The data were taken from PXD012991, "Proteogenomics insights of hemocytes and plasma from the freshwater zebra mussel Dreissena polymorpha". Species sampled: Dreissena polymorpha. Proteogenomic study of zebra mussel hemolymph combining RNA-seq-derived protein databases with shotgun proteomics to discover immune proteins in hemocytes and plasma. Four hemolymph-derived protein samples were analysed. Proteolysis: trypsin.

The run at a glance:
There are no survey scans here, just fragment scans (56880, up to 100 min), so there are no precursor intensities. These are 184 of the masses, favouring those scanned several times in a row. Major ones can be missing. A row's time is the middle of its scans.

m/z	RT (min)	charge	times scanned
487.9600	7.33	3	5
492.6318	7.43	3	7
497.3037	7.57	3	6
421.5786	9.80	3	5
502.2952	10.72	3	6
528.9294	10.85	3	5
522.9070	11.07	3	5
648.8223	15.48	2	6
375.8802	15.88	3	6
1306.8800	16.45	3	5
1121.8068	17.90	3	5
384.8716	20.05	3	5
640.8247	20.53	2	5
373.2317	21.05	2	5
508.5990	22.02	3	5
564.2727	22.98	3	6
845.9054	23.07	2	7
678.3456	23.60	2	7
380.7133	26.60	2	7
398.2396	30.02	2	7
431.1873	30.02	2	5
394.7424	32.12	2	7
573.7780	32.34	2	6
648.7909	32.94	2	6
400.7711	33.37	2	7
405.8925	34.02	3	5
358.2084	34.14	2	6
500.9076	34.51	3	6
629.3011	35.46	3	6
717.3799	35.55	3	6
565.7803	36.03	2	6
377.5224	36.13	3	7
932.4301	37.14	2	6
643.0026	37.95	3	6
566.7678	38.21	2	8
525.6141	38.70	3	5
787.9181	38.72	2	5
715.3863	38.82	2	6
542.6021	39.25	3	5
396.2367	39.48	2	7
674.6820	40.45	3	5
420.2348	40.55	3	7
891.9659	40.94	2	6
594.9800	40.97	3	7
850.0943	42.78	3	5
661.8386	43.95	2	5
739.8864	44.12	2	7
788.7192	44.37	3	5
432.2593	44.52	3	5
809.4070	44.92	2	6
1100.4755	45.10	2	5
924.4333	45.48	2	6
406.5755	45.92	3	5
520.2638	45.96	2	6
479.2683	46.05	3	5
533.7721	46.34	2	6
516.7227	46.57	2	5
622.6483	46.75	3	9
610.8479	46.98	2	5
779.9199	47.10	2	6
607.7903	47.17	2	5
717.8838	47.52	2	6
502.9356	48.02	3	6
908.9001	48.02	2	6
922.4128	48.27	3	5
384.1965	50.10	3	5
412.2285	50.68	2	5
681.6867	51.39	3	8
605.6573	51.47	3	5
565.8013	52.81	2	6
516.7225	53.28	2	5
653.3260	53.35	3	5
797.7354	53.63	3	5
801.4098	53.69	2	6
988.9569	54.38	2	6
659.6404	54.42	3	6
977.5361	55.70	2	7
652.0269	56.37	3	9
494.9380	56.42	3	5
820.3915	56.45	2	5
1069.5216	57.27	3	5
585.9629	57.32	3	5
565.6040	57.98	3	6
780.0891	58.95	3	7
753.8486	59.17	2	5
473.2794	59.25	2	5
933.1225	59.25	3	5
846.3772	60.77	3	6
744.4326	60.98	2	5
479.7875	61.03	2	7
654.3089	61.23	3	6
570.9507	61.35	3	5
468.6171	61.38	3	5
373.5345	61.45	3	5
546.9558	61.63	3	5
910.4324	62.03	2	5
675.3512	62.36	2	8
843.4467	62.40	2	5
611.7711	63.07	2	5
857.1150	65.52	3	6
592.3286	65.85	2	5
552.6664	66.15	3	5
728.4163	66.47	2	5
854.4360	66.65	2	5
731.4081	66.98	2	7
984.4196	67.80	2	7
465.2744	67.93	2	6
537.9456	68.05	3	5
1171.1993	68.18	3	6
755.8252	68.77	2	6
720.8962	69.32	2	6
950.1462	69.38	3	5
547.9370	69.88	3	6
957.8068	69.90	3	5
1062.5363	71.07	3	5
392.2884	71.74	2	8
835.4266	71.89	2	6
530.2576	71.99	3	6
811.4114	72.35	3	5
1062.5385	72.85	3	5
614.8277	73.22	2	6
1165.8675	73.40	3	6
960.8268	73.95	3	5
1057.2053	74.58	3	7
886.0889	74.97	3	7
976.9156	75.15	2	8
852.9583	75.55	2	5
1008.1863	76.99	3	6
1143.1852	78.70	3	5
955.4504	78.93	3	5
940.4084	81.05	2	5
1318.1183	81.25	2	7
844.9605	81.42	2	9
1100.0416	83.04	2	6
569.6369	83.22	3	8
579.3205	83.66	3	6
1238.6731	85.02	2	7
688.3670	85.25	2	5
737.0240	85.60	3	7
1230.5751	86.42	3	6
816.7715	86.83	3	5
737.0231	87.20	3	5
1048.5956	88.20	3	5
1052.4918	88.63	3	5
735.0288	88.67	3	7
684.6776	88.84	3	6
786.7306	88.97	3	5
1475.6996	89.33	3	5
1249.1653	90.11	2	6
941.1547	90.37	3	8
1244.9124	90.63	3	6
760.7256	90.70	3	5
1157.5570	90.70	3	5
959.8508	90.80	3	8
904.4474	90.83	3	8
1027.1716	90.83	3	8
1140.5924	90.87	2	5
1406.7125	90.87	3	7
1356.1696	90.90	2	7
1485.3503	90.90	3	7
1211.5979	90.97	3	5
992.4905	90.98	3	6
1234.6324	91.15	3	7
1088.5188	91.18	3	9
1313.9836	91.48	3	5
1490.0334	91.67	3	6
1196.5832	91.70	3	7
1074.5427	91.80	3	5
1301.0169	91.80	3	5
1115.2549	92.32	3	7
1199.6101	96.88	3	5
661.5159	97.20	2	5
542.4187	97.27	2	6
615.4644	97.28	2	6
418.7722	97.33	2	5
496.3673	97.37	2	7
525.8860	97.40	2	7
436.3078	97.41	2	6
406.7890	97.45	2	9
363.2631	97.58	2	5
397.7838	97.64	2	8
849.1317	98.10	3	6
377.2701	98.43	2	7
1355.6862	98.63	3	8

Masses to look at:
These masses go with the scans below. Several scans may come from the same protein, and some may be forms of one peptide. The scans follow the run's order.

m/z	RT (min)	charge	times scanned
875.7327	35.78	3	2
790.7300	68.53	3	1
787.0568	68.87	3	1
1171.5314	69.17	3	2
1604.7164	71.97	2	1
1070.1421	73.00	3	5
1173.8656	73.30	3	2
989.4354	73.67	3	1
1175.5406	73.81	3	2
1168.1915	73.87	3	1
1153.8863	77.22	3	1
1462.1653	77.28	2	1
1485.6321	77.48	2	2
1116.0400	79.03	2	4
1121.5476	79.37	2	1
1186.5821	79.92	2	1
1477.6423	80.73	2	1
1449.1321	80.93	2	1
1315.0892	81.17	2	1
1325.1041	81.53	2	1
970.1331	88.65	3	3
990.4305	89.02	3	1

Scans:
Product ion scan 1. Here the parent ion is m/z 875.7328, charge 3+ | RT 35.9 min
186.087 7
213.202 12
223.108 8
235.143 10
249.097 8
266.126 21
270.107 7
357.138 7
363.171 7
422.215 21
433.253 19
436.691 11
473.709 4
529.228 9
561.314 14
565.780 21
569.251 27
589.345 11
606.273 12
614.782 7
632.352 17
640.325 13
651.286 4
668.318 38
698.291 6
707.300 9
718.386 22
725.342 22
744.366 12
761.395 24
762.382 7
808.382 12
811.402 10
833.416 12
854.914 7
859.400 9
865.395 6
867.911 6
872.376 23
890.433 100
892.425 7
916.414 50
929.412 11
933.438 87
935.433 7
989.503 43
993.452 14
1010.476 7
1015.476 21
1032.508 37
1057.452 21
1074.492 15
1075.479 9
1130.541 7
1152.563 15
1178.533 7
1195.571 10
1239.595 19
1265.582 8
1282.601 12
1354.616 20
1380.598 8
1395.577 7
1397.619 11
Top hit: no reliable match

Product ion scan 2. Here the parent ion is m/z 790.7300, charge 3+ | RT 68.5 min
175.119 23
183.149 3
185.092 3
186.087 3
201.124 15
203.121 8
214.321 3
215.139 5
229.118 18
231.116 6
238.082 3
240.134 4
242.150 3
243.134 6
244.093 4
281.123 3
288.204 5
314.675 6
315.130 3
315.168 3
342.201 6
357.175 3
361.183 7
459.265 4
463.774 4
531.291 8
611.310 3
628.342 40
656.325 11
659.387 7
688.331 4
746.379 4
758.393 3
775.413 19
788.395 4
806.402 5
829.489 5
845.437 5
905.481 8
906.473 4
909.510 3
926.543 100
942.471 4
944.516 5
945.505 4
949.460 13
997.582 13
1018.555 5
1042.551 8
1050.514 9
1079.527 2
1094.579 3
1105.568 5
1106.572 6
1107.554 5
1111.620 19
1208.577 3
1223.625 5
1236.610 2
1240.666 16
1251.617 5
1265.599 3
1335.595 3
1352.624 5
Top hit: KDLYANTVLSGGSTM(+57.02)FPGIADR
Match confidence: tentative
Other candidates: n/a
From: a variant or close relative of Actin (DPMN_090958, A0A9D4QYS5), if the peptide is right
Fragment matches:
175.119 23 y1
183.149 3 none
185.092 3 none
186.087 3 none
201.124 15 none
203.121 8 none
214.321 3 none
215.139 5 none
229.118 18 none
231.116 6 none
238.082 3 none
240.134 4 none
242.150 3 int GIA
243.134 6 none
244.093 4 none
281.123 3 none
288.204 5 none
314.675 6 y6^2
315.130 3 none
315.168 3 int NTV
342.201 6 none
357.175 3 int GIAD
361.183 7 y3
459.265 4 none
463.774 4 none
531.291 8 y5
611.310 3 y6-17
628.342 40 y6
656.325 11 none
659.387 7 none
688.331 4 b6-17
746.379 4 none
758.393 3 y7-17
775.413 19 y7
788.395 4 b7-18
806.402 5 b7
829.489 5 none
845.437 5 none
905.481 8 b8
906.473 4 none
909.510 3 none
926.543 100 none
942.471 4 none
944.516 5 none
945.505 4 none
949.460 13 none
997.582 13 none
1018.555 5 b9
1042.551 8 none
1050.514 9 none
1079.527 2 none
1094.579 3 none
1105.568 5 none
1106.572 6 none
1107.554 5 none
1111.620 19 none
1208.577 3 y11
1223.625 5 none
1236.610 2 none
1240.666 16 none
1251.617 5 none
1265.599 3 y12
1335.595 3 y13-17
1352.624 5 y13

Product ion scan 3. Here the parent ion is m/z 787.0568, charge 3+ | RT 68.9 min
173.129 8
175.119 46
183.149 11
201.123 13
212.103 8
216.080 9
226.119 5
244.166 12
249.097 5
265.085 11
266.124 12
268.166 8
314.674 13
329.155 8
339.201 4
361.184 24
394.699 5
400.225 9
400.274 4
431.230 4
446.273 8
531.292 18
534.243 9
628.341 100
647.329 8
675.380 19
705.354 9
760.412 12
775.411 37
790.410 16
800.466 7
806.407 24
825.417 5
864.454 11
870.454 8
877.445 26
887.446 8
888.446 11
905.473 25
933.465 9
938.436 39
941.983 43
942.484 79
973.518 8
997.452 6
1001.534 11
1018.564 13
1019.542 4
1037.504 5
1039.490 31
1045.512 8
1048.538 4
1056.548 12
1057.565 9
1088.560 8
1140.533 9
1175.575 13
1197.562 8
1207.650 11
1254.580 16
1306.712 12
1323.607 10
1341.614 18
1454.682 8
Top hit: KDLYANTVLSGGTTM(+31.99)FPGIADR
Match confidence: fairly confident
Other candidates: n/a
From: a variant or close relative of Actin (DPMN_090958, A0A9D4QYS5)
Fragment matches:
173.129 8 int TV-28
175.119 46 y1
183.149 11 none
201.123 13 int TV
212.103 8 none
216.080 9 none
226.119 5 b2-18
244.166 12 none
249.097 5 none
265.085 11 int TM(+31.99)
266.124 12 none
268.166 8 int PGI
314.674 13 y6^2
329.155 8 none
339.201 4 b3-18
361.184 24 y3
394.699 5 b7-18^2
400.225 9 none
400.274 4 none
431.230 4 none
446.273 8 none
531.292 18 y5
534.243 9 none
628.341 100 y6
647.329 8 none
675.380 19 none
705.354 9 b6
760.412 12 none
775.411 37 y7
790.410 16 none
800.466 7 none
806.407 24 b7
825.417 5 none
864.454 11 none
870.454 8 none
877.445 26 none
887.446 8 none
888.446 11 b8-17
905.473 25 b8
933.465 9 none
938.436 39 y8
941.983 43 none
942.484 79 none
973.518 8 none
997.452 6 none
1001.534 11 b9-17
1018.564 13 b9
1019.542 4 none
1037.504 5 none
1039.490 31 y9
1045.512 8 none
1048.538 4 none
1056.548 12 none
1057.565 9 none
1088.560 8 b10-17
1140.533 9 y10
1175.575 13 none
1197.562 8 y11
1207.650 11 none
1254.580 16 y12
1306.712 12 none
1323.607 10 y13-18
1341.614 18 y13
1454.682 8 y14

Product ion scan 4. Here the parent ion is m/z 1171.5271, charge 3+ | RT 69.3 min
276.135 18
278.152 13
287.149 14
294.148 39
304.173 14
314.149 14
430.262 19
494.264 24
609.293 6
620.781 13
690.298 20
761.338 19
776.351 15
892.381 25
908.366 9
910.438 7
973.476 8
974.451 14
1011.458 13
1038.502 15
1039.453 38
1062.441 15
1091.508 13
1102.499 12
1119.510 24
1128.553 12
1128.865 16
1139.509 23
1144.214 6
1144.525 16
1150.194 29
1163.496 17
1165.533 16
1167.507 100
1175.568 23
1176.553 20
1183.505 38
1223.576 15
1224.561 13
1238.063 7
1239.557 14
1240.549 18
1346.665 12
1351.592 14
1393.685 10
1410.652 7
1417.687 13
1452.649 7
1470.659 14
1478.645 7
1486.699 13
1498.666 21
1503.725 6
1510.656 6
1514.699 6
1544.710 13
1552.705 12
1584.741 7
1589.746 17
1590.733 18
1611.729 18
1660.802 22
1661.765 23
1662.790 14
Top hit: FRC(+57.02)PESMFQPSFLGMESAGIHETTYN(+0.98)SIM(+15.99)K
Match confidence: fairly confident
Other candidates: n/a
From: a variant or close relative of Actin (DPMN_090958, A0A9D4QYS5)
Fragment matches:
276.135 18 none
278.152 13 none
287.149 14 b2-17
294.148 39 y2
304.173 14 b2
314.149 14 none
430.262 19 y4-64
494.264 24 y4
609.293 6 y5
620.781 13 y10^2
690.298 20 b5
761.338 19 none
776.351 15 y14-17^2
892.381 25 none
908.366 9 b7
910.438 7 none
973.476 8 none
974.451 14 y8
1011.458 13 none
1038.502 15 none
1039.453 38 none
1062.441 15 none
1091.508 13 none
1102.499 12 none
1119.510 24 none
1128.553 12 none
1128.865 16 none
1139.509 23 none
1144.214 6 none
1144.525 16 none
1150.194 29 precursor-64^3
1163.496 17 none
1165.533 16 y21^2
1167.507 100 none
1175.568 23 none
1176.553 20 y10-64
1183.505 38 b9
1223.576 15 none
1224.561 13 none
1238.063 7 none
1239.557 14 none
1240.549 18 y10
1346.665 12 y12-64
1351.592 14 none
1393.685 10 none
1410.652 7 y12
1417.687 13 y13-64
1452.649 7 b25^2
1470.659 14 none
1478.645 7 none
1486.699 13 none
1498.666 21 none
1503.725 6 none
1510.656 6 none
1514.699 6 none
1544.710 13 none
1552.705 12 none
1584.741 7 none
1589.746 17 none
1590.733 18 none
1611.729 18 none
1660.802 22 none
1661.765 23 none
1662.790 14 none

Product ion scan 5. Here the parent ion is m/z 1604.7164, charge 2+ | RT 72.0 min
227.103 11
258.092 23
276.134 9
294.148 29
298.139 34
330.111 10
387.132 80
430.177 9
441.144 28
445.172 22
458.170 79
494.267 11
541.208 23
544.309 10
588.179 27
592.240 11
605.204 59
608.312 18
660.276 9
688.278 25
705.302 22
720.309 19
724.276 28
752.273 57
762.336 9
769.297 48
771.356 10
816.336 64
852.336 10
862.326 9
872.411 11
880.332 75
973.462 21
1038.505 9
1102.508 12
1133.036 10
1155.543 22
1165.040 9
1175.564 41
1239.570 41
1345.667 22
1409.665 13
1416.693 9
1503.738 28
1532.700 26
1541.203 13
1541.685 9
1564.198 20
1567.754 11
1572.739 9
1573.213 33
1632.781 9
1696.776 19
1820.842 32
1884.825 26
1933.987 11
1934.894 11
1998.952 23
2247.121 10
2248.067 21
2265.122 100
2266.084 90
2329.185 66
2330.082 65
Top hit: C(+57.02)PESMFQPSFLGMESAGIHETTYNSIM(+15.99)K
Match confidence: confident
Other candidates: n/a
From: a variant or close relative of Actin (DPMN_090958, A0A9D4QYS5)
Fragment matches:
227.103 11 none
258.092 23 b2
276.134 9 none
294.148 29 y2
298.139 34 none
330.111 10 none
387.132 80 b3
430.177 9 none
441.144 28 none
445.172 22 int PESM
458.170 79 none
494.267 11 y4
541.208 23 none
544.309 10 y5-64
588.179 27 none
592.240 11 int PESMF
605.204 59 b5
608.312 18 y5
660.276 9 none
688.278 25 none
705.302 22 none
720.309 19 none
724.276 28 a6
752.273 57 b6
762.336 9 none
769.297 48 none
771.356 10 y6
816.336 64 none
852.336 10 a7
862.326 9 b7-18
872.411 11 y7
880.332 75 b7
973.462 21 y8
1038.505 9 y9-64
1102.508 12 y9
1133.036 10 y21-64^2
1155.543 22 none
1165.040 9 y21^2
1175.564 41 y10-64
1239.570 41 y10
1345.667 22 y12-64
1409.665 13 y12
1416.693 9 none
1503.738 28 y14-64
1532.700 26 none
1541.203 13 none
1541.685 9 none
1564.198 20 none
1567.754 11 y14
1572.739 9 none
1573.213 33 none
1632.781 9 y15-64
1696.776 19 y15
1820.842 32 y17-64
1884.825 26 y17
1933.987 11 none
1934.894 11 none
1998.952 23 none
2247.121 10 none
2248.067 21 none
2265.122 100 none
2266.084 90 none
2329.185 66 none
2330.082 65 none

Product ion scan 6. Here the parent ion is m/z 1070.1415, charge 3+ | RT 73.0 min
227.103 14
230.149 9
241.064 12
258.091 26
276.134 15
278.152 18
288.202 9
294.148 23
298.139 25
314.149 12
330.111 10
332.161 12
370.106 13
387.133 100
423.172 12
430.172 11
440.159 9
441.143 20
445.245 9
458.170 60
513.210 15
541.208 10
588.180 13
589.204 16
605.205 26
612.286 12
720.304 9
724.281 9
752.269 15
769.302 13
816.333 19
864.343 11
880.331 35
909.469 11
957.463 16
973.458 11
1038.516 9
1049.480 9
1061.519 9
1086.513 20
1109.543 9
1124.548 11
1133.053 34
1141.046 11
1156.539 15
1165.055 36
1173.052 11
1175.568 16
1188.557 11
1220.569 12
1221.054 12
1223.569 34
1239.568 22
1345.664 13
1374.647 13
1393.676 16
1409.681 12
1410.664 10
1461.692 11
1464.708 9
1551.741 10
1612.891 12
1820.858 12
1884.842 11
Same neutral mass as scan 5, at another charge. A modification may sit on another residue here, which would move the fragments between the two sites. Shared peaks include that scan's b2, b3, b5, b6, b7, y17 and y21^2.
Top hit: C(+57.02)PESMFQPSFLGM(+15.99)ESAGIHETTYNSIMK
Match confidence: fairly confident
Other candidates: n/a
From: a variant or close relative of Actin (DPMN_090958, A0A9D4QYS5)
Fragment matches:
227.103 14 none
230.149 9 none
241.064 12 none
258.091 26 b2
276.134 15 none
278.152 18 y2
288.202 9 none
294.148 23 none
298.139 25 none
314.149 12 int PSF-18
330.111 10 none
332.161 12 int PSF
370.106 13 none
387.133 100 b3
423.172 12 none
430.172 11 none
440.159 9 none
441.143 20 none
445.245 9 int PSFL
458.170 60 none
513.210 15 none
541.208 10 none
588.180 13 none
589.204 16 none
605.205 26 b5
612.286 12 y10^2
720.304 9 int PESMFQ
724.281 9 a6
752.269 15 b6
769.302 13 none
816.333 19 none
864.343 11 none
880.331 35 b7
909.469 11 none
957.463 16 y8
973.458 11 none
1038.516 9 none
1049.480 9 none
1061.519 9 none
1086.513 20 y9
1109.543 9 none
1124.548 11 none
1133.053 34 none
1141.046 11 none
1156.539 15 y21-17^2
1165.055 36 y21^2
1173.052 11 none
1175.568 16 none
1188.557 11 none
1220.569 12 y22-17^2
1221.054 12 none
1223.569 34 y10
1239.568 22 none
1345.664 13 none
1374.647 13 none
1393.676 16 y12
1409.681 12 none
1410.664 10 none
1461.692 11 none
1464.708 9 y13
1551.741 10 y14
1612.891 12 none
1820.858 12 none
1884.842 11 y17

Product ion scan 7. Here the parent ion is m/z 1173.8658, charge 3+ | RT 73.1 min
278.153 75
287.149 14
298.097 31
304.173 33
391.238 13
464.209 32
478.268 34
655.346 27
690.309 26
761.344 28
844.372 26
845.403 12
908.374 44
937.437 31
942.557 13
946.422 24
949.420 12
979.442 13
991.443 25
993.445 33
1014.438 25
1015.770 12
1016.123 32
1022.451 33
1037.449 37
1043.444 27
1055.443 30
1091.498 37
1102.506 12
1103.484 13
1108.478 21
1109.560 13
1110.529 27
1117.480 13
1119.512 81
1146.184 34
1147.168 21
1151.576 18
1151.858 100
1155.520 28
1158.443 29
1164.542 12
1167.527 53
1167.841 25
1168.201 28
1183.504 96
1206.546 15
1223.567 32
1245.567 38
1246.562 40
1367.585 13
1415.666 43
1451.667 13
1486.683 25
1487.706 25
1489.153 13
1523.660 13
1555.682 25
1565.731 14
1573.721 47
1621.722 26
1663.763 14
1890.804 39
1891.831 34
Top hit: FRC(+57.02)PEAM(+15.99)FQPSFLGMESAGIHETTYHSIMK via the M+1 peak
Match confidence: tentative
Other candidates: n/a
From: a variant or close relative of Actin (DPMN_090958, A0A9D4QYS5), if the peptide is right
Fragment matches:
278.153 75 y2
287.149 14 b2-17
298.097 31 none
304.173 33 b2
391.238 13 y3
464.209 32 b3
478.268 34 y4
655.346 27 none
690.309 26 b5
761.344 28 b6
844.372 26 b7-64
845.403 12 none
908.374 44 b7
937.437 31 y17-18^2
942.557 13 none
946.422 24 y17^2
949.420 12 none
979.442 13 none
991.443 25 b8-64
993.445 33 none
1014.438 25 none
1015.770 12 none
1016.123 32 none
1022.451 33 none
1037.449 37 b8-18
1043.444 27 b18-17^2
1055.443 30 b8
1091.498 37 y9-18
1102.506 12 none
1103.484 13 none
1108.478 21 none
1109.560 13 none
1110.529 27 none
1117.480 13 none
1119.512 81 none
1146.184 34 none
1147.168 21 none
1151.576 18 none
1151.858 100 none
1155.520 28 none
1158.443 29 none
1164.542 12 none
1167.527 53 precursor-18^3
1167.841 25 precursor-17^3
1168.201 28 none
1183.504 96 b9
1206.546 15 none
1223.567 32 y22-18^2
1245.567 38 none
1246.562 40 none
1367.585 13 b11
1415.666 43 none
1451.667 13 none
1486.683 25 none
1487.706 25 y13
1489.153 13 none
1523.660 13 none
1555.682 25 b27-18^2
1565.731 14 none
1573.721 47 none
1621.722 26 none
1663.763 14 none
1890.804 39 none
1891.831 34 y17

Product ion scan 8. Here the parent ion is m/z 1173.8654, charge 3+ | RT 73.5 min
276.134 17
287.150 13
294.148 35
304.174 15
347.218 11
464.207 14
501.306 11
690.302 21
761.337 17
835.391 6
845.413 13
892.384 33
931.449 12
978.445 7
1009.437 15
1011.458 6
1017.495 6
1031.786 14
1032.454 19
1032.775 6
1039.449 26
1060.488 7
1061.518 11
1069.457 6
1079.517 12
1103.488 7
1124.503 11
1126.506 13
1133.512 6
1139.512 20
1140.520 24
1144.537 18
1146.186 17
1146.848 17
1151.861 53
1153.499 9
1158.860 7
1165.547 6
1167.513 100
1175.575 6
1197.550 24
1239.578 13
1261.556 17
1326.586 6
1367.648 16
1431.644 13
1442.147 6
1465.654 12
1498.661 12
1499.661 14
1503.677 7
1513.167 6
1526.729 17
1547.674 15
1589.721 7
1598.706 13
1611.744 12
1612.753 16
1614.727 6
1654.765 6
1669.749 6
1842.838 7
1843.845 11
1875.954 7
Top hit: unassigned

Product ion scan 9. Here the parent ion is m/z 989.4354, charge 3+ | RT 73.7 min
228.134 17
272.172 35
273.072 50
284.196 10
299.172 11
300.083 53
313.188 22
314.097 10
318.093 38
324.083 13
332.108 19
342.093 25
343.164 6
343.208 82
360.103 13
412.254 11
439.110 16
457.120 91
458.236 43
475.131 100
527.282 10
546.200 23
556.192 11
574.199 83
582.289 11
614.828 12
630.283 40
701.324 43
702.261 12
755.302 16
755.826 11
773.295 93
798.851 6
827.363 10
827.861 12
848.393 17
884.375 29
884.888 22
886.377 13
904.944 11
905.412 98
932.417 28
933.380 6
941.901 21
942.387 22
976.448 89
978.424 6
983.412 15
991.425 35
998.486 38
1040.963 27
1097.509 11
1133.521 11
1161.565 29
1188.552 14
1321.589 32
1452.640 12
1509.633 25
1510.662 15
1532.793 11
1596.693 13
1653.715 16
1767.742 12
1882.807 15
Top hit: (+42.01)-DDSDFPPIVLDNGSGMC(+57.02)KAGFAGDDAPR
Match confidence: fairly confident
Other candidates: n/a
From: a variant or close relative of Actin (DPMN_090958, A0A9D4QYS5)
Fragment matches:
228.134 17 none
272.172 35 y2
273.072 50 b2
284.196 10 none
299.172 11 none
300.083 53 int DSD-18
313.188 22 none
314.097 10 none
318.093 38 int DSD
324.083 13 none
332.108 19 a3
342.093 25 b3-18
343.164 6 int LDN
343.208 82 y3
360.103 13 b3
412.254 11 none
439.110 16 none
457.120 91 b4-18
458.236 43 y4
475.131 100 b4
527.282 10 none
546.200 23 none
556.192 11 none
574.199 83 none
582.289 11 none
614.828 12 none
630.283 40 y6
701.324 43 y7
702.261 12 none
755.302 16 none
755.826 11 none
773.295 93 none
798.851 6 y16^2
827.363 10 none
827.861 12 none
848.393 17 y8
884.375 29 none
884.888 22 none
886.377 13 none
904.944 11 none
905.412 98 y9
932.417 28 none
933.380 6 none
941.901 21 none
942.387 22 none
976.448 89 y10
978.424 6 none
983.412 15 none
991.425 35 none
998.486 38 none
1040.963 27 none
1097.509 11 none
1133.521 11 none
1161.565 29 none
1188.552 14 none
1321.589 32 none
1452.640 12 y14
1509.633 25 none
1510.662 15 none
1532.793 11 none
1596.693 13 y16
1653.715 16 none
1767.742 12 none
1882.807 15 none

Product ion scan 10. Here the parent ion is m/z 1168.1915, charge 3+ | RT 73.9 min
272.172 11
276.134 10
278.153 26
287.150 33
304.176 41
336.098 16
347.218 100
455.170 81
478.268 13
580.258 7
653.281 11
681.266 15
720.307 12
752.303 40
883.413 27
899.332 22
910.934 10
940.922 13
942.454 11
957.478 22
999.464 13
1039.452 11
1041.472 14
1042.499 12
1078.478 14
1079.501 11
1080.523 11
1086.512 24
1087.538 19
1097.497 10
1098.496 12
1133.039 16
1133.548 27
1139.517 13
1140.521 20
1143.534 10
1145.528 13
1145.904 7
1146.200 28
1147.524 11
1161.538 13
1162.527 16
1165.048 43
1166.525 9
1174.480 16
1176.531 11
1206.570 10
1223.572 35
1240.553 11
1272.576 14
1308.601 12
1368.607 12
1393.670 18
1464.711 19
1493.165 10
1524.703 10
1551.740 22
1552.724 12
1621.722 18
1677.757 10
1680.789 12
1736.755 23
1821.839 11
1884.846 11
Against scan 5, the neutral mass is about 294.13 Da heavier. The peaks in common include scan 5's y17 and y21^2. Shifted by that mass: scan 5's b3 to 681.266 (b5 here), b5 to 899.332 (b7 here).
Top hit: FRC(+47.98)PESMFQPSFLGM(+15.99)ESAGIHETTYNSIMK
Match confidence: fairly confident
Other candidates: n/a
From: a variant or close relative of Actin (DPMN_090958, A0A9D4QYS5)
Fragment matches:
272.172 11 none
276.134 10 int FQ
278.153 26 y2
287.150 33 b2-17
304.176 41 b2
336.098 16 none
347.218 100 none
455.170 81 b3
478.268 13 y4
580.258 7 none
653.281 11 none
681.266 15 b5
720.307 12 none
752.303 40 none
883.413 27 none
899.332 22 b7
910.934 10 none
940.922 13 none
942.454 11 none
957.478 22 y8
999.464 13 y18^2
1039.452 11 none
1041.472 14 none
1042.499 12 none
1078.478 14 none
1079.501 11 none
1080.523 11 none
1086.512 24 y9
1087.538 19 none
1097.497 10 none
1098.496 12 none
1133.039 16 y21-64^2
1133.548 27 y21-64^2+i
1139.517 13 none
1140.521 20 none
1143.534 10 none
1145.528 13 none
1145.904 7 none
1146.200 28 none
1147.524 11 none
1161.538 13 none
1162.527 16 none
1165.048 43 y21^2
1166.525 9 none
1174.480 16 none
1176.531 11 none
1206.570 10 none
1223.572 35 y10
1240.553 11 none
1272.576 14 none
1308.601 12 none
1368.607 12 none
1393.670 18 y12
1464.711 19 y13
1493.165 10 none
1524.703 10 y27^2
1551.740 22 y14
1552.724 12 none
1621.722 18 none
1677.757 10 none
1680.789 12 y15
1736.755 23 none
1821.839 11 none
1884.846 11 y17

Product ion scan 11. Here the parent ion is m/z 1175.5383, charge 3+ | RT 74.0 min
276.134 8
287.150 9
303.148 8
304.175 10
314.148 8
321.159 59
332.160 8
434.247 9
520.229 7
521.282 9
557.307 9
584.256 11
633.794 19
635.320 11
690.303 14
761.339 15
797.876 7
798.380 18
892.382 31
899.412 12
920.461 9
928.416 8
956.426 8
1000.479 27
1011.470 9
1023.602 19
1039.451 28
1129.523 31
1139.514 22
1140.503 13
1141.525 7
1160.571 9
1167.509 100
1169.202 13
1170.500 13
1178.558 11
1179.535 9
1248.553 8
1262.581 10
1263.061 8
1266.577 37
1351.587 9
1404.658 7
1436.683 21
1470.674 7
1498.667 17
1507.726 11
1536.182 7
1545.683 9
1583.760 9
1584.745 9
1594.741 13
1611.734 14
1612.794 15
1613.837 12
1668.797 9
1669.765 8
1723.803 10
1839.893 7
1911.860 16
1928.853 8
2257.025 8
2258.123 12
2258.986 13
Top hit: FRC(+57.02)PEAMFQPSFLGMESAGIHETTYHSIMK with a sodium ion in place of a proton (+21.982 Da) (unlocalised)
Match confidence: tentative
Other candidates: n/a
From: a variant or close relative of Actin (DPMN_090958, A0A9D4QYS5), if the peptide is right
Fragment matches:
276.134 8 none
287.150 9 b2-17
303.148 8 none
304.175 10 b2
314.148 8 int PSF-18
321.159 59 none
332.160 8 int PSF
434.247 9 none
520.229 7 b8^2
521.282 9 none
557.307 9 none
584.256 11 b9^2
633.794 19 none
635.320 11 none
690.303 14 b5
761.339 15 b6
797.876 7 none
798.380 18 none
892.382 31 b7
899.412 12 none
920.461 9 none
928.416 8 none
956.426 8 b16-17^2
1000.479 27 none
1011.470 9 none
1023.602 19 none
1039.451 28 b8
1129.523 31 none
1139.514 22 a9
1140.503 13 none
1141.525 7 none
1160.571 9 none
1167.509 100 b9
1169.202 13 none
1170.500 13 none
1178.558 11 none
1179.535 9 y21^2
1248.553 8 none
1262.581 10 none
1263.061 8 none
1266.577 37 none
1351.587 9 b11
1404.658 7 none
1436.683 21 none
1470.674 7 a12
1498.667 17 b12
1507.726 11 none
1536.182 7 none
1545.683 9 none
1583.760 9 a13
1584.745 9 none
1594.741 13 none
1611.734 14 b13
1612.794 15 none
1613.837 12 none
1668.797 9 none
1669.765 8 none
1723.803 10 none
1839.893 7 none
1911.860 16 none
1928.853 8 b16
2257.025 8 b20
2258.123 12 none
2258.986 13 none

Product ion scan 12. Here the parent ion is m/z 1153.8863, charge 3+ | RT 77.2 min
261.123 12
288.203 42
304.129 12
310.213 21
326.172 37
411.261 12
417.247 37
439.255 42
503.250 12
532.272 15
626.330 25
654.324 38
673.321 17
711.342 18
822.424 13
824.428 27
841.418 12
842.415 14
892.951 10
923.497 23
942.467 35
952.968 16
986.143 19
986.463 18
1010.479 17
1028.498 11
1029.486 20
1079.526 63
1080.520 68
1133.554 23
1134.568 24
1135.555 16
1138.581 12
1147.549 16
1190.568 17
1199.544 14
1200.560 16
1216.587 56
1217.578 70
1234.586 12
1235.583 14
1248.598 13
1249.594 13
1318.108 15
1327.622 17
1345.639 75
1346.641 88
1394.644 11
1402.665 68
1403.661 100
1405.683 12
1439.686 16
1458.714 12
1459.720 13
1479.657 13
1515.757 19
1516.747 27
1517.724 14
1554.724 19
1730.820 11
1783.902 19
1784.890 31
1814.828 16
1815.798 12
Top hit: YPIE(+14.02)HGIVSNWDDM(+15.99)EKIWHHTFYNELR
Match confidence: leaning
Other candidates: YPIE(+14.02)HGIVSNW(+15.99)DDMEKIWHHTFYNELR [doubtful]
From: a variant or close relative of Actin (DPMN_090958, A0A9D4QYS5), if the peptide is right
Fragment matches (first sequence):
261.123 12 b2
288.203 42 y2
304.129 12 none
310.213 21 none
326.172 37 none
411.261 12 none
417.247 37 y3
439.255 42 none
503.250 12 none
532.272 15 none
626.330 25 a5
654.324 38 b5
673.321 17 none
711.342 18 b6
822.424 13 y12^2
824.428 27 b7
841.418 12 y6
842.415 14 none
892.951 10 none
923.497 23 b8
942.467 35 y7
952.968 16 none
986.143 19 none
986.463 18 none
1010.479 17 none
1028.498 11 none
1029.486 20 b17^2
1079.526 63 y8
1080.520 68 y8+i
1133.554 23 none
1134.568 24 none
1135.555 16 none
1138.581 12 none
1147.549 16 none
1190.568 17 none
1199.544 14 none
1200.560 16 none
1216.587 56 y9
1217.578 70 none
1234.586 12 none
1235.583 14 none
1248.598 13 none
1249.594 13 none
1318.108 15 none
1327.622 17 none
1345.639 75 none
1346.641 88 none
1394.644 11 y22-18^2
1402.665 68 y10
1403.661 100 y22^2
1405.683 12 none
1439.686 16 none
1458.714 12 none
1459.720 13 none
1479.657 13 none
1515.757 19 y11
1516.747 27 none
1517.724 14 none
1554.724 19 none
1730.820 11 none
1783.902 19 none
1784.890 31 none
1814.828 16 none
1815.798 12 none

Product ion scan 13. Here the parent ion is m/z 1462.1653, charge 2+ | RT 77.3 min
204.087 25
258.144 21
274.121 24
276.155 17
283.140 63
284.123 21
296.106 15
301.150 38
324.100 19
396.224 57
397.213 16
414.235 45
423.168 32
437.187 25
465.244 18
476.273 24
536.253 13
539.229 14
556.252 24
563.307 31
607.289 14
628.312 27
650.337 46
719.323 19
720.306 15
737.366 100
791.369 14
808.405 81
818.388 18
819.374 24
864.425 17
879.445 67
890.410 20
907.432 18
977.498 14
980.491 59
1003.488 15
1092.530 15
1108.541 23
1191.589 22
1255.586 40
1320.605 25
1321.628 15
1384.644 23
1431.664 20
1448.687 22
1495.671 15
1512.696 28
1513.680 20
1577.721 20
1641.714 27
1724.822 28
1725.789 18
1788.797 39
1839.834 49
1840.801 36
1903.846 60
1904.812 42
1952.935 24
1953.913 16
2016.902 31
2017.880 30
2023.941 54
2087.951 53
Top hit: EK(+43.01)LC(+57.02)YVALDFEQEM(+15.99)QTAASSSSLEK
Match confidence: fairly confident
Other candidates: n/a
From: a variant or close relative of Actin (DPMN_090958, A0A9D4QYS5)
Fragment matches:
204.087 25 none
258.144 21 y2-18
274.121 24 int LC(+57.02)
276.155 17 y2
283.140 63 b2-18
284.123 21 b2-17
296.106 15 int C(+57.02)Y-28
301.150 38 b2
324.100 19 int C(+57.02)Y
396.224 57 b3-18
397.213 16 b3-17
414.235 45 b3
423.168 32 int C(+57.02)YV
437.187 25 int LC(+57.02)Y
465.244 18 none
476.273 24 y4
536.253 13 int LC(+57.02)YV
539.229 14 none
556.252 24 b4-18
563.307 31 y5
607.289 14 none
628.312 27 none
650.337 46 y6
719.323 19 b5-18
720.306 15 b5-17
737.366 100 y7
791.369 14 y8-17
808.405 81 y8
818.388 18 b6-18
819.374 24 b6-17
864.425 17 none
879.445 67 y9
890.410 20 b7-17
907.432 18 b7
977.498 14 none
980.491 59 y10
1003.488 15 b8-17
1092.530 15 none
1108.541 23 y11
1191.589 22 y12-64
1255.586 40 y12
1320.605 25 none
1321.628 15 none
1384.644 23 y13
1431.664 20 none
1448.687 22 y14-64
1495.671 15 y14-17
1512.696 28 y14
1513.680 20 none
1577.721 20 y15-64
1641.714 27 y15
1724.822 28 none
1725.789 18 none
1788.797 39 y16
1839.834 49 y17-64
1840.801 36 none
1903.846 60 y17
1904.812 42 none
1952.935 24 none
1953.913 16 none
2016.902 31 y18
2017.880 30 none
2023.941 54 y19-64
2087.951 53 y19

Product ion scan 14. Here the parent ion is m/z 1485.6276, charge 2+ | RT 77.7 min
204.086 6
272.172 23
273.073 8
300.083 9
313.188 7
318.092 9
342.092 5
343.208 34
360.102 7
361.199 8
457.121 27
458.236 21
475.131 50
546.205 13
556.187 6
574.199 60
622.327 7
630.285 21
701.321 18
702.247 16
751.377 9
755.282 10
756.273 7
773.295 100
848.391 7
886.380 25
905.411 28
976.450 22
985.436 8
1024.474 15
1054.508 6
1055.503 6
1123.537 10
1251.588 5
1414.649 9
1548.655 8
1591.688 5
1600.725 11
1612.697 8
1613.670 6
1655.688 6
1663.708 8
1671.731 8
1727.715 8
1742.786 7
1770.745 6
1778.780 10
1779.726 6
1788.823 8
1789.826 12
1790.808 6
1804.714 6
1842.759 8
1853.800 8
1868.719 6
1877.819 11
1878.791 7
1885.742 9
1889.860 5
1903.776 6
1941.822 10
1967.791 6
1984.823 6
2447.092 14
Top hit: C(+57.02)DDSDVAALVVDNGSGMC(+57.02)KAGFAGDDAPR
Match confidence: fairly confident
Other candidates: n/a
From: a variant or close relative of Actin (DPMN_090958, A0A9D4QYS5)
Fragment matches:
204.086 6 none
272.172 23 y2
273.073 8 none
300.083 9 int DDS-18
313.188 7 none
318.092 9 int DDS
342.092 5 none
343.208 34 y3
360.102 7 none
361.199 8 none
457.121 27 none
458.236 21 y4
475.131 50 none
546.205 13 none
556.187 6 none
574.199 60 none
622.327 7 none
630.285 21 y6
701.321 18 y7
702.247 16 none
751.377 9 none
755.282 10 none
756.273 7 none
773.295 100 none
848.391 7 y8
886.380 25 none
905.411 28 y9
976.450 22 y10
985.436 8 none
1024.474 15 none
1054.508 6 none
1055.503 6 none
1123.537 10 none
1251.588 5 none
1414.649 9 none
1548.655 8 none
1591.688 5 none
1600.725 11 none
1612.697 8 none
1613.670 6 none
1655.688 6 none
1663.708 8 none
1671.731 8 none
1727.715 8 none
1742.786 7 none
1770.745 6 none
1778.780 10 none
1779.726 6 none
1788.823 8 none
1789.826 12 none
1790.808 6 none
1804.714 6 none
1842.759 8 none
1853.800 8 none
1868.719 6 none
1877.819 11 none
1878.791 7 none
1885.742 9 none
1889.860 5 none
1903.776 6 none
1941.822 10 none
1967.791 6 none
1984.823 6 none
2447.092 14 none

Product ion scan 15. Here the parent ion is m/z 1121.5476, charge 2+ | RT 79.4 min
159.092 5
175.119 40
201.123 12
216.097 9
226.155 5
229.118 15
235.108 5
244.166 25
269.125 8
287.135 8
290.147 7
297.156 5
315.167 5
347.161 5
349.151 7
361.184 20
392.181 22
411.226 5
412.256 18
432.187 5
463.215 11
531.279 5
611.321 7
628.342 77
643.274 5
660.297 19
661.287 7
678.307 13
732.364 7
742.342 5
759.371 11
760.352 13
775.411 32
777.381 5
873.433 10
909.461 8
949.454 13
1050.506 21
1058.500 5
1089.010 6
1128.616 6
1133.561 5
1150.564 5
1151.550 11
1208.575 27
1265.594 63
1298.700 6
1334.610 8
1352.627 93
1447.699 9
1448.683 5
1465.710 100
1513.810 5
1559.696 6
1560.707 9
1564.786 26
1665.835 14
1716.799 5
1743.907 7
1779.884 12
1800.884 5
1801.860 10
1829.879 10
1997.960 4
Top hit: DLYANTVLSGGSTM(+57.02)FPGIADR
Match confidence: leaning
Other candidates: n/a
From: a variant or close relative of Actin (DPMN_090958, A0A9D4QYS5), if the peptide is right
Fragment matches:
159.092 5 none
175.119 40 y1
201.123 12 a2
216.097 9 int NT
226.155 5 none
229.118 15 b2
235.108 5 int YA
244.166 25 none
269.125 8 int ANT-18
287.135 8 int ANT
290.147 7 y2
297.156 5 int NTV-18
315.167 5 int NTV
347.161 5 none
349.151 7 int YAN
361.184 20 y3
392.181 22 b3
411.226 5 none
412.256 18 none
432.187 5 none
463.215 11 b4
531.279 5 none
611.321 7 y6-17
628.342 77 y6
643.274 5 none
660.297 19 b6-18
661.287 7 b6-17
678.307 13 b6
732.364 7 none
742.342 5 none
759.371 11 b7-18
760.352 13 b7-17
775.411 32 y7
777.381 5 b7
873.433 10 b8-17
909.461 8 none
949.454 13 none
1050.506 21 none
1058.500 5 none
1089.010 6 none
1128.616 6 none
1133.561 5 none
1150.564 5 none
1151.550 11 y10
1208.575 27 y11
1265.594 63 y12
1298.700 6 none
1334.610 8 y13-18
1352.627 93 y13
1447.699 9 y14-18
1448.683 5 y14-17
1465.710 100 y14
1513.810 5 none
1559.696 6 none
1560.707 9 none
1564.786 26 y15
1665.835 14 y16
1716.799 5 none
1743.907 7 none
1779.884 12 y17
1800.884 5 none
1801.860 10 none
1829.879 10 none
1997.960 4 none

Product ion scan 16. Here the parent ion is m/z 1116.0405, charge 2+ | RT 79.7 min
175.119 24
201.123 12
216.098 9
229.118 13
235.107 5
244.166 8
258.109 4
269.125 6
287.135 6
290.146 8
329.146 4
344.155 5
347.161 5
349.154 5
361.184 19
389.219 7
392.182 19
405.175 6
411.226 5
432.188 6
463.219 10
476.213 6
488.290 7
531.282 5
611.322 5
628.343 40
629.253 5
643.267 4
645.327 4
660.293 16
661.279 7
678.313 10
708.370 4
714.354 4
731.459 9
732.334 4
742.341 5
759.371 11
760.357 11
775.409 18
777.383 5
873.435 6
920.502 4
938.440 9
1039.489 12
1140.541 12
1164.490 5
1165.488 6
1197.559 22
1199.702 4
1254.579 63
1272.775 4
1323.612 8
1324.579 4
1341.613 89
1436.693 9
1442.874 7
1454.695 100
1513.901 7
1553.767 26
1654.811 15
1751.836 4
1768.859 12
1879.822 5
Compared with scan 3, this peptide measures about 128.08 Da lighter. Recurring here: scan 3's y7, y8, y9, y10, y11, y12, y13 and y14. Moved by the same mass: scan 3's b7 to 678.313 (b6 here), b8 to 777.383 (b7 here).
Top hit: DLYANTVLSGGTTM(+31.99)FPGIADR
Match confidence: fairly confident
Other candidates: n/a
From: a variant or close relative of Actin (DPMN_090958, A0A9D4QYS5)
Fragment matches:
175.119 24 y1
201.123 12 a2
216.098 9 int NT
229.118 13 b2
235.107 5 int YA
244.166 8 none
258.109 4 none
269.125 6 int ANT-18
287.135 6 int ANT
290.146 8 y2
329.146 4 none
344.155 5 y3-17
347.161 5 none
349.154 5 int YAN
361.184 19 y3
389.219 7 none
392.182 19 b3
405.175 6 none
411.226 5 none
432.188 6 none
463.219 10 b4
476.213 6 none
488.290 7 none
531.282 5 none
611.322 5 y6-17
628.343 40 y6
629.253 5 none
643.267 4 none
645.327 4 none
660.293 16 b6-18
661.279 7 b6-17
678.313 10 b6
708.370 4 none
714.354 4 none
731.459 9 none
732.334 4 none
742.341 5 none
759.371 11 b7-18
760.357 11 b7-17
775.409 18 y7
777.383 5 b7
873.435 6 b8-17
920.502 4 none
938.440 9 y8
1039.489 12 y9
1140.541 12 y10
1164.490 5 none
1165.488 6 none
1197.559 22 y11
1199.702 4 none
1254.579 63 y12
1272.775 4 none
1323.612 8 y13-18
1324.579 4 y13-17
1341.613 89 y13
1436.693 9 y14-18
1442.874 7 none
1454.695 100 y14
1513.901 7 none
1553.767 26 y15
1654.811 15 y16
1751.836 4 y17-17
1768.859 12 y17
1879.822 5 none

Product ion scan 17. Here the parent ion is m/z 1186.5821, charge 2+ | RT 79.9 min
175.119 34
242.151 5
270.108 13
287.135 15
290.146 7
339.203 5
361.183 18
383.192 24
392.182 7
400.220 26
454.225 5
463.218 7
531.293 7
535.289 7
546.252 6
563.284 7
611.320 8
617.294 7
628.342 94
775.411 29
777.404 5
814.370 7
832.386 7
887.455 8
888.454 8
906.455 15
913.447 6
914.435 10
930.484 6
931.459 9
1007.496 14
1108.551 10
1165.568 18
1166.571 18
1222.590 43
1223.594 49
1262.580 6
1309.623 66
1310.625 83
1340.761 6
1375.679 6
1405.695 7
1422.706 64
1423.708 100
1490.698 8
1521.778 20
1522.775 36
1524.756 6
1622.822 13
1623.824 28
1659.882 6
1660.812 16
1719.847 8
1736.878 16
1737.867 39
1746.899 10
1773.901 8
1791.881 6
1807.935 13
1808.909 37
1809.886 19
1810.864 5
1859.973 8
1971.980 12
Top hit: K(+43.01)DLYANTVLSGGSTM(+15.99)FPGIADR
Match confidence: tentative
Other candidates: n/a
From: a variant or close relative of Actin (DPMN_090958, A0A9D4QYS5), if the peptide is right
Fragment matches:
175.119 34 y1
242.151 5 int GIA
270.108 13 b2-17
287.135 15 b2
290.146 7 y2
339.203 5 int PGIA
361.183 18 y3
383.192 24 b3-17
392.182 7 int DLY
400.220 26 b3
454.225 5 none
463.218 7 int DLYA
531.293 7 y5
535.289 7 a4
546.252 6 b4-17
563.284 7 b4
611.320 8 y6-17
617.294 7 b5-17
628.342 94 y6
775.411 29 y7
777.404 5 none
814.370 7 none
832.386 7 b7-17
887.455 8 none
888.454 8 none
906.455 15 none
913.447 6 none
914.435 10 none
930.484 6 none
931.459 9 b8-17
1007.496 14 none
1108.551 10 none
1165.568 18 none
1166.571 18 none
1222.590 43 none
1223.594 49 none
1262.580 6 none
1309.623 66 none
1310.625 83 none
1340.761 6 none
1375.679 6 none
1405.695 7 none
1422.706 64 none
1423.708 100 none
1490.698 8 none
1521.778 20 none
1522.775 36 none
1524.756 6 none
1622.822 13 none
1623.824 28 none
1659.882 6 none
1660.812 16 none
1719.847 8 none
1736.878 16 none
1737.867 39 none
1746.899 10 none
1773.901 8 none
1791.881 6 y18-18
1807.935 13 none
1808.909 37 none
1809.886 19 y18
1810.864 5 none
1859.973 8 none
1971.980 12 none

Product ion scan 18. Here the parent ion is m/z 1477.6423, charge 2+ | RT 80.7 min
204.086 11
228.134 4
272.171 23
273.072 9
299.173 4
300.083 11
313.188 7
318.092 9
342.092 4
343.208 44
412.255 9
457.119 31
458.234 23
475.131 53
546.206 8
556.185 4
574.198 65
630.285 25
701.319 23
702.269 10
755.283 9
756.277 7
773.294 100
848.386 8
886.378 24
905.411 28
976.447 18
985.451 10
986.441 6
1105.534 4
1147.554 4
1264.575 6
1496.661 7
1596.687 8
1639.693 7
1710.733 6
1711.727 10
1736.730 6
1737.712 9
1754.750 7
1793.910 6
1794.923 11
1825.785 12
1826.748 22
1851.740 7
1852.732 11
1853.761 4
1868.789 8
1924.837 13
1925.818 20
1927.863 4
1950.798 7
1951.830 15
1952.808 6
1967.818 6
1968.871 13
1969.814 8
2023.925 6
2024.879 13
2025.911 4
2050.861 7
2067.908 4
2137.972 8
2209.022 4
Top hit: unknown

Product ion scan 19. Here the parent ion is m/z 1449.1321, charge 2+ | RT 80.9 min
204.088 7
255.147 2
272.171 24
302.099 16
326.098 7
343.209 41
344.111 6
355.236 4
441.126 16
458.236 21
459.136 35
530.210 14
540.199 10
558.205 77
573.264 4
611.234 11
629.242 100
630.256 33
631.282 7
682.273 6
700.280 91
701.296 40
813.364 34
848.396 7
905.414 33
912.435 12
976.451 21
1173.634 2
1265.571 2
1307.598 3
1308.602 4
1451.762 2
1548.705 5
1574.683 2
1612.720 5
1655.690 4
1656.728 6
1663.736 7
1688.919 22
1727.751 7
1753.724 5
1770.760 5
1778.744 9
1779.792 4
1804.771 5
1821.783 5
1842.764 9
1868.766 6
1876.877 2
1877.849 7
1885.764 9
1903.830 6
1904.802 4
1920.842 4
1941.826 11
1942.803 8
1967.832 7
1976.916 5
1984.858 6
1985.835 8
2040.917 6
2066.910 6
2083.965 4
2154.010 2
Top hit: C(+57.02)DDEVAALVVDNGSGMC(+57.02)KAGFAGDDAPR
Match confidence: fairly confident
Other candidates: n/a
From: a variant or close relative of Actin (DPMN_090958, A0A9D4QYS5)
Fragment matches:
204.088 7 none
255.147 2 y2-17
272.171 24 y2
302.099 16 none
326.098 7 none
343.209 41 y3
344.111 6 none
355.236 4 none
441.126 16 none
458.236 21 y4
459.136 35 none
530.210 14 none
540.199 10 none
558.205 77 none
573.264 4 y5
611.234 11 none
629.242 100 none
630.256 33 none
631.282 7 none
682.273 6 none
700.280 91 none
701.296 40 none
813.364 34 none
848.396 7 y8
905.414 33 y9
912.435 12 none
976.451 21 y10
1173.634 2 none
1265.571 2 none
1307.598 3 none
1308.602 4 none
1451.762 2 none
1548.705 5 none
1574.683 2 none
1612.720 5 none
1655.690 4 none
1656.728 6 none
1663.736 7 none
1688.919 22 none
1727.751 7 none
1753.724 5 none
1770.760 5 none
1778.744 9 none
1779.792 4 none
1804.771 5 none
1821.783 5 none
1842.764 9 none
1868.766 6 none
1876.877 2 none
1877.849 7 none
1885.764 9 none
1903.830 6 none
1904.802 4 b18-17
1920.842 4 none
1941.826 11 none
1942.803 8 none
1967.832 7 none
1976.916 5 none
1984.858 6 none
1985.835 8 none
2040.917 6 none
2066.910 6 none
2083.965 4 none
2154.010 2 none

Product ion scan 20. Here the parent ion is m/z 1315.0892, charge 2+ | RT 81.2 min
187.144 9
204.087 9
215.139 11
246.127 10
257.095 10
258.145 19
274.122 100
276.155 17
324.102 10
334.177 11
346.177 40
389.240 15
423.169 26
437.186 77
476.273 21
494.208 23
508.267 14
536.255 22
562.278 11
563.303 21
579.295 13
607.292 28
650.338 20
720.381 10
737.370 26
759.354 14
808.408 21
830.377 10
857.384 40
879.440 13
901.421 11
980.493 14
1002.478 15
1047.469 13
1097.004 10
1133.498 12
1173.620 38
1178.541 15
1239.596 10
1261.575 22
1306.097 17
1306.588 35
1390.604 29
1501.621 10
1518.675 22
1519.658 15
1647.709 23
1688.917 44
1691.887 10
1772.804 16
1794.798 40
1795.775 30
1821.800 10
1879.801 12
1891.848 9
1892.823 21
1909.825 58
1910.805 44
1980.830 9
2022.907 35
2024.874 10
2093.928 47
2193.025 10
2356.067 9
Compared with scan 13, this peptide measures about 294.15 Da lighter. Shared peaks include that scan's y2, y4, y5, y6, y7, y8, y9 and y10.
Top hit: LC(+57.02)YVALDFEQEMQTAASSSSLEK with a sodium ion in place of a proton (+21.982 Da); the site is not settled
Match confidence: fairly confident
Other candidates: n/a
From: a variant or close relative of Actin (DPMN_090958, A0A9D4QYS5)
Fragment matches:
187.144 9 none
204.087 9 none
215.139 11 none
246.127 10 a2
257.095 10 none
258.145 19 y2-18
274.122 100 b2
276.155 17 y2
324.102 10 int C(+57.02)Y
334.177 11 int YVA
346.177 40 none
389.240 15 y3
423.169 26 int C(+57.02)YV
437.186 77 b3
476.273 21 y4
494.208 23 int C(+57.02)YVA
508.267 14 none
536.255 22 b4
562.278 11 none
563.303 21 y5
579.295 13 a5
607.292 28 b5
650.338 20 y6
720.381 10 b6
737.370 26 y7
759.354 14 none
808.408 21 y8
830.377 10 none
857.384 40 none
879.440 13 y9
901.421 11 none
980.493 14 y10
1002.478 15 none
1047.469 13 y19^2
1097.004 10 y20^2
1133.498 12 b9
1173.620 38 none
1178.541 15 y21^2
1239.596 10 y12
1261.575 22 b10
1306.097 17 precursor-18^2
1306.588 35 precursor-17^2
1390.604 29 b11
1501.621 10 none
1518.675 22 none
1519.658 15 none
1647.709 23 y15
1688.917 44 none
1691.887 10 none
1772.804 16 none
1794.798 40 y16
1795.775 30 none
1821.800 10 b15
1879.801 12 none
1891.848 9 none
1892.823 21 b16
1909.825 58 y17
1910.805 44 none
1980.830 9 none
2022.907 35 y18
2024.874 10 none
2093.928 47 y19
2193.025 10 y20
2356.067 9 y21

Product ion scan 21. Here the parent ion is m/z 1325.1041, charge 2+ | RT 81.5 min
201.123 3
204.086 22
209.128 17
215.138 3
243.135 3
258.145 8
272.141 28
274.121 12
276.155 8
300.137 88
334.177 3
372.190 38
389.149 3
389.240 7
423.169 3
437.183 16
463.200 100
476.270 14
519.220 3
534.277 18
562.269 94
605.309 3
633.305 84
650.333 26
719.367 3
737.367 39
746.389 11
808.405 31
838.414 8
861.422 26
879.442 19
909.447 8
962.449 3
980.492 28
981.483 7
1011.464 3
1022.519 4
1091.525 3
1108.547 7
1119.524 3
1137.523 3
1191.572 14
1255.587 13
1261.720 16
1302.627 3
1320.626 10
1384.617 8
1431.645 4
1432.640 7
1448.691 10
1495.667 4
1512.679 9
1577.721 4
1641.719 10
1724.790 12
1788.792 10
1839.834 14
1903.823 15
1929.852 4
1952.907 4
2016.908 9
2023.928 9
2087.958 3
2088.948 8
Compared with scan 20, the neutral mass is about 20.03 Da heavier. Shared peaks include scan 20's y2, y3, y4, y6, y7, y8, y9 and y10.
Top hit: (+26.02)-LC(+57.02)YVALDFEQEM(+15.99)QTAASSSSLEK
Match confidence: fairly confident
Other candidates: n/a
From: a variant or close relative of Actin (DPMN_090958, A0A9D4QYS5)
Fragment matches:
201.123 3 int SL
204.086 22 none
209.128 17 none
215.138 3 int LE-28
243.135 3 int LE
258.145 8 y2-18
272.141 28 a2
274.121 12 none
276.155 8 y2
300.137 88 b2
334.177 3 int YVA
372.190 38 int QTAA
389.149 3 none
389.240 7 y3
423.169 3 int C(+57.02)YV
437.183 16 none
463.200 100 b3
476.270 14 y4
519.220 3 none
534.277 18 a4
562.269 94 b4
605.309 3 a5
633.305 84 b5
650.333 26 y6
719.367 3 none
737.367 39 y7
746.389 11 b6
808.405 31 y8
838.414 8 none
861.422 26 b7
879.442 19 y9
909.447 8 none
962.449 3 none
980.492 28 y10
981.483 7 none
1011.464 3 none
1022.519 4 none
1091.525 3 y11-17
1108.547 7 y11
1119.524 3 b9-18
1137.523 3 b9
1191.572 14 none
1255.587 13 y12
1261.720 16 none
1302.627 3 none
1320.626 10 y13-64
1384.617 8 y13
1431.645 4 none
1432.640 7 none
1448.691 10 y14-64
1495.667 4 y14-17
1512.679 9 y14
1577.721 4 y15-64
1641.719 10 y15
1724.790 12 y16-64
1788.792 10 y16
1839.834 14 none
1903.823 15 y17
1929.852 4 none
1952.907 4 y18-64
2016.908 9 y18
2023.928 9 none
2087.958 3 y19
2088.948 8 y19+i

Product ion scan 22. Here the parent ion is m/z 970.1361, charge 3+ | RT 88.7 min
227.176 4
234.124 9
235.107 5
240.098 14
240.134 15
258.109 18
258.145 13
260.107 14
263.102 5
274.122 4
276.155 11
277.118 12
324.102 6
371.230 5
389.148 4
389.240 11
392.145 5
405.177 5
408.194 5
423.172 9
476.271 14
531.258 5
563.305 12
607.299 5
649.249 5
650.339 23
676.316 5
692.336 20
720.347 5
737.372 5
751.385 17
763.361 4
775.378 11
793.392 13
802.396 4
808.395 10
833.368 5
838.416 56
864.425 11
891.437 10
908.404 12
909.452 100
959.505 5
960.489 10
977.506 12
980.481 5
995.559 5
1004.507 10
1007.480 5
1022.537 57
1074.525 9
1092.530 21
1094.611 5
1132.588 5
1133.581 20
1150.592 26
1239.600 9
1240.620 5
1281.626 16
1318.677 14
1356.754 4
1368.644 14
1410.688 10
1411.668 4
Top hit: EKLC(+57.02)YVALDFEQEM(+15.99)RTAASSSSLEK
Match confidence: fairly confident
Other candidates: n/a
From: a variant or close relative of Actin (DPMN_090958, A0A9D4QYS5)
Fragment matches:
227.176 4 none
234.124 9 none
235.107 5 none
240.098 14 none
240.134 15 b2-18
258.109 18 none
258.145 13 b2
260.107 14 none
263.102 5 none
274.122 4 none
276.155 11 y2
277.118 12 none
324.102 6 none
371.230 5 b3
389.148 4 none
389.240 11 y3
392.145 5 int DFE
405.177 5 int FEQ
408.194 5 none
423.172 9 int C(+57.02)YV
476.271 14 y4
531.258 5 b4
563.305 12 y5
607.299 5 none
649.249 5 none
650.339 23 y6
676.316 5 b5-18
692.336 20 none
720.347 5 y7-17
737.372 5 y7
751.385 17 none
763.361 4 none
775.378 11 b6-18
793.392 13 b6
802.396 4 none
808.395 10 y8
833.368 5 none
838.416 56 none
864.425 11 b7
891.437 10 none
908.404 12 none
909.452 100 none
959.505 5 b8-18
960.489 10 b8-17
977.506 12 b8
980.481 5 y10
995.559 5 none
1004.507 10 none
1007.480 5 none
1022.537 57 none
1074.525 9 b9-18
1092.530 21 b9
1094.611 5 none
1132.588 5 none
1133.581 20 none
1150.592 26 none
1239.600 9 b10
1240.620 5 none
1281.626 16 none
1318.677 14 none
1356.754 4 none
1368.644 14 b11
1410.688 10 none
1411.668 4 none

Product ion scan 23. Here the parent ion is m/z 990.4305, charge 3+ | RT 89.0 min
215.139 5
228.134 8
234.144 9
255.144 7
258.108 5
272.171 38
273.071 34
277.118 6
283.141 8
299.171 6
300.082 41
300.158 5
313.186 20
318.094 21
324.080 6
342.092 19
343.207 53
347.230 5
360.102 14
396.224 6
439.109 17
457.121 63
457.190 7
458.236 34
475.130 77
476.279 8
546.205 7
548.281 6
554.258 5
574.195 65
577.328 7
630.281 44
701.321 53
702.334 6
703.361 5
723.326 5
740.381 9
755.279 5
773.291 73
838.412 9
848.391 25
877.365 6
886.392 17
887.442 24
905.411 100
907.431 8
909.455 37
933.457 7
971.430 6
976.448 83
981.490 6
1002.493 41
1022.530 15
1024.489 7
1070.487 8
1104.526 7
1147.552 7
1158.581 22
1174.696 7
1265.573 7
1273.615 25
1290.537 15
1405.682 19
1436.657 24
Top hit: (+42.01)-C(+57.02)DEDVAALVIDNGSGM(+15.99)C(+57.02)KAGFAGDDAPR
Match confidence: fairly confident
Other candidates: n/a
From: a variant or close relative of Actin (DPMN_090958, A0A9D4QYS5)
Fragment matches:
215.139 5 none
228.134 8 none
234.144 9 none
255.144 7 y2-17
258.108 5 none
272.171 38 y2
273.071 34 none
277.118 6 none
283.141 8 none
299.171 6 none
300.082 41 none
300.158 5 none
313.186 20 none
318.094 21 none
324.080 6 none
342.092 19 int DED-18
343.207 53 y3
347.230 5 none
360.102 14 int DED
396.224 6 none
439.109 17 none
457.121 63 none
457.190 7 none
458.236 34 y4
475.130 77 none
476.279 8 none
546.205 7 none
548.281 6 none
554.258 5 none
574.195 65 none
577.328 7 none
630.281 44 y6
701.321 53 y7
702.334 6 none
703.361 5 none
723.326 5 none
740.381 9 none
755.279 5 none
773.291 73 none
838.412 9 none
848.391 25 y8
877.365 6 none
886.392 17 none
887.442 24 none
905.411 100 y9
907.431 8 none
909.455 37 none
933.457 7 none
971.430 6 none
976.448 83 y10
981.490 6 none
1002.493 41 none
1022.530 15 none
1024.489 7 none
1070.487 8 none
1104.526 7 none
1147.552 7 none
1158.581 22 none
1174.696 7 none
1265.573 7 none
1273.615 25 none
1290.537 15 none
1405.682 19 none
1436.657 24 none

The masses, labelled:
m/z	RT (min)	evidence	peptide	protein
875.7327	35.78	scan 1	unknown	-
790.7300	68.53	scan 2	KDLYANTVLSGGSTM(+57.02)FPGIADR (only a guess)	a variant or close relative of Actin (A0A9D4QYS5), if the peptide is right
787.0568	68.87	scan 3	KDLYANTVLSGGTTM(+31.99)FPGIADR	a variant or close relative of Actin (A0A9D4QYS5)
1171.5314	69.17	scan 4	FRC(+57.02)PESMFQPSFLGMESAGIHETTYN(+0.98)SIM(+15.99)K	a variant or close relative of Actin (A0A9D4QYS5)
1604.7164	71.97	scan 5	C(+57.02)PESMFQPSFLGMESAGIHETTYNSIM(+15.99)K	a variant or close relative of Actin (A0A9D4QYS5)
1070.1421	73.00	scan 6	C(+57.02)PESMFQPSFLGM(+15.99)ESAGIHETTYNSIMK	a variant or close relative of Actin (A0A9D4QYS5)
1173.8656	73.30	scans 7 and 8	FRC(+57.02)PEAM(+15.99)FQPSFLGMESAGIHETTYHSIMK via the M+1 peak (only a guess)	a variant or close relative of Actin (A0A9D4QYS5), if the peptide is right
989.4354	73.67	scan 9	(+42.01)-DDSDFPPIVLDNGSGMC(+57.02)KAGFAGDDAPR	a variant or close relative of Actin (A0A9D4QYS5)
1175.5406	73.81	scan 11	FRC(+57.02)PEAMFQPSFLGMESAGIHETTYHSIMK with a sodium ion in place of a proton (+21.982 Da) (unlocalised) (only a guess)	a variant or close relative of Actin (A0A9D4QYS5), if the peptide is right
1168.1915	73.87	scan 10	FRC(+47.98)PESMFQPSFLGM(+15.99)ESAGIHETTYNSIMK	a variant or close relative of Actin (A0A9D4QYS5)
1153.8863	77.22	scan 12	YPIE(+14.02)HGIVSNWDDM(+15.99)EKIWHHTFYNELR (uncertain)	a variant or close relative of Actin (A0A9D4QYS5), if the peptide is right
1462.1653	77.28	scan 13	EK(+43.01)LC(+57.02)YVALDFEQEM(+15.99)QTAASSSSLEK	a variant or close relative of Actin (A0A9D4QYS5)
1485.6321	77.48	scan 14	C(+57.02)DDSDVAALVVDNGSGMC(+57.02)KAGFAGDDAPR	a variant or close relative of Actin (A0A9D4QYS5)
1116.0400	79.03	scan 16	DLYANTVLSGGTTM(+31.99)FPGIADR	a variant or close relative of Actin (A0A9D4QYS5)
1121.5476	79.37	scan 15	DLYANTVLSGGSTM(+57.02)FPGIADR (uncertain)	a variant or close relative of Actin (A0A9D4QYS5), if the peptide is right
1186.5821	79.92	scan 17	K(+43.01)DLYANTVLSGGSTM(+15.99)FPGIADR (only a guess)	a variant or close relative of Actin (A0A9D4QYS5), if the peptide is right
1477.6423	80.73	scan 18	unknown	-
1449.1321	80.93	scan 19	C(+57.02)DDEVAALVVDNGSGMC(+57.02)KAGFAGDDAPR	a variant or close relative of Actin (A0A9D4QYS5)
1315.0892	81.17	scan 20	LC(+57.02)YVALDFEQEMQTAASSSSLEK + a sodium ion in place of a proton (+21.982 Da) (site open)	a variant or close relative of Actin (A0A9D4QYS5)
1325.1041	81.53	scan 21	(+26.02)-LC(+57.02)YVALDFEQEM(+15.99)QTAASSSSLEK	a variant or close relative of Actin (A0A9D4QYS5)
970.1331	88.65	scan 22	EKLC(+57.02)YVALDFEQEM(+15.99)RTAASSSSLEK	a variant or close relative of Actin (A0A9D4QYS5)
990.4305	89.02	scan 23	(+42.01)-C(+57.02)DEDVAALVIDNGSGM(+15.99)C(+57.02)KAGFAGDDAPR	a variant or close relative of Actin (A0A9D4QYS5)

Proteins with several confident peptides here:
- Scans 3, 4, 5, 6, 9, 10, 13, 14, 16, 19, 20, 21, 22 and 23: 11 peptides of Actin (DPMN_090958, A0A9D4QYS5) or of its close relatives. Scans 2, 7, 11, 12, 15 and 17 may belong here too.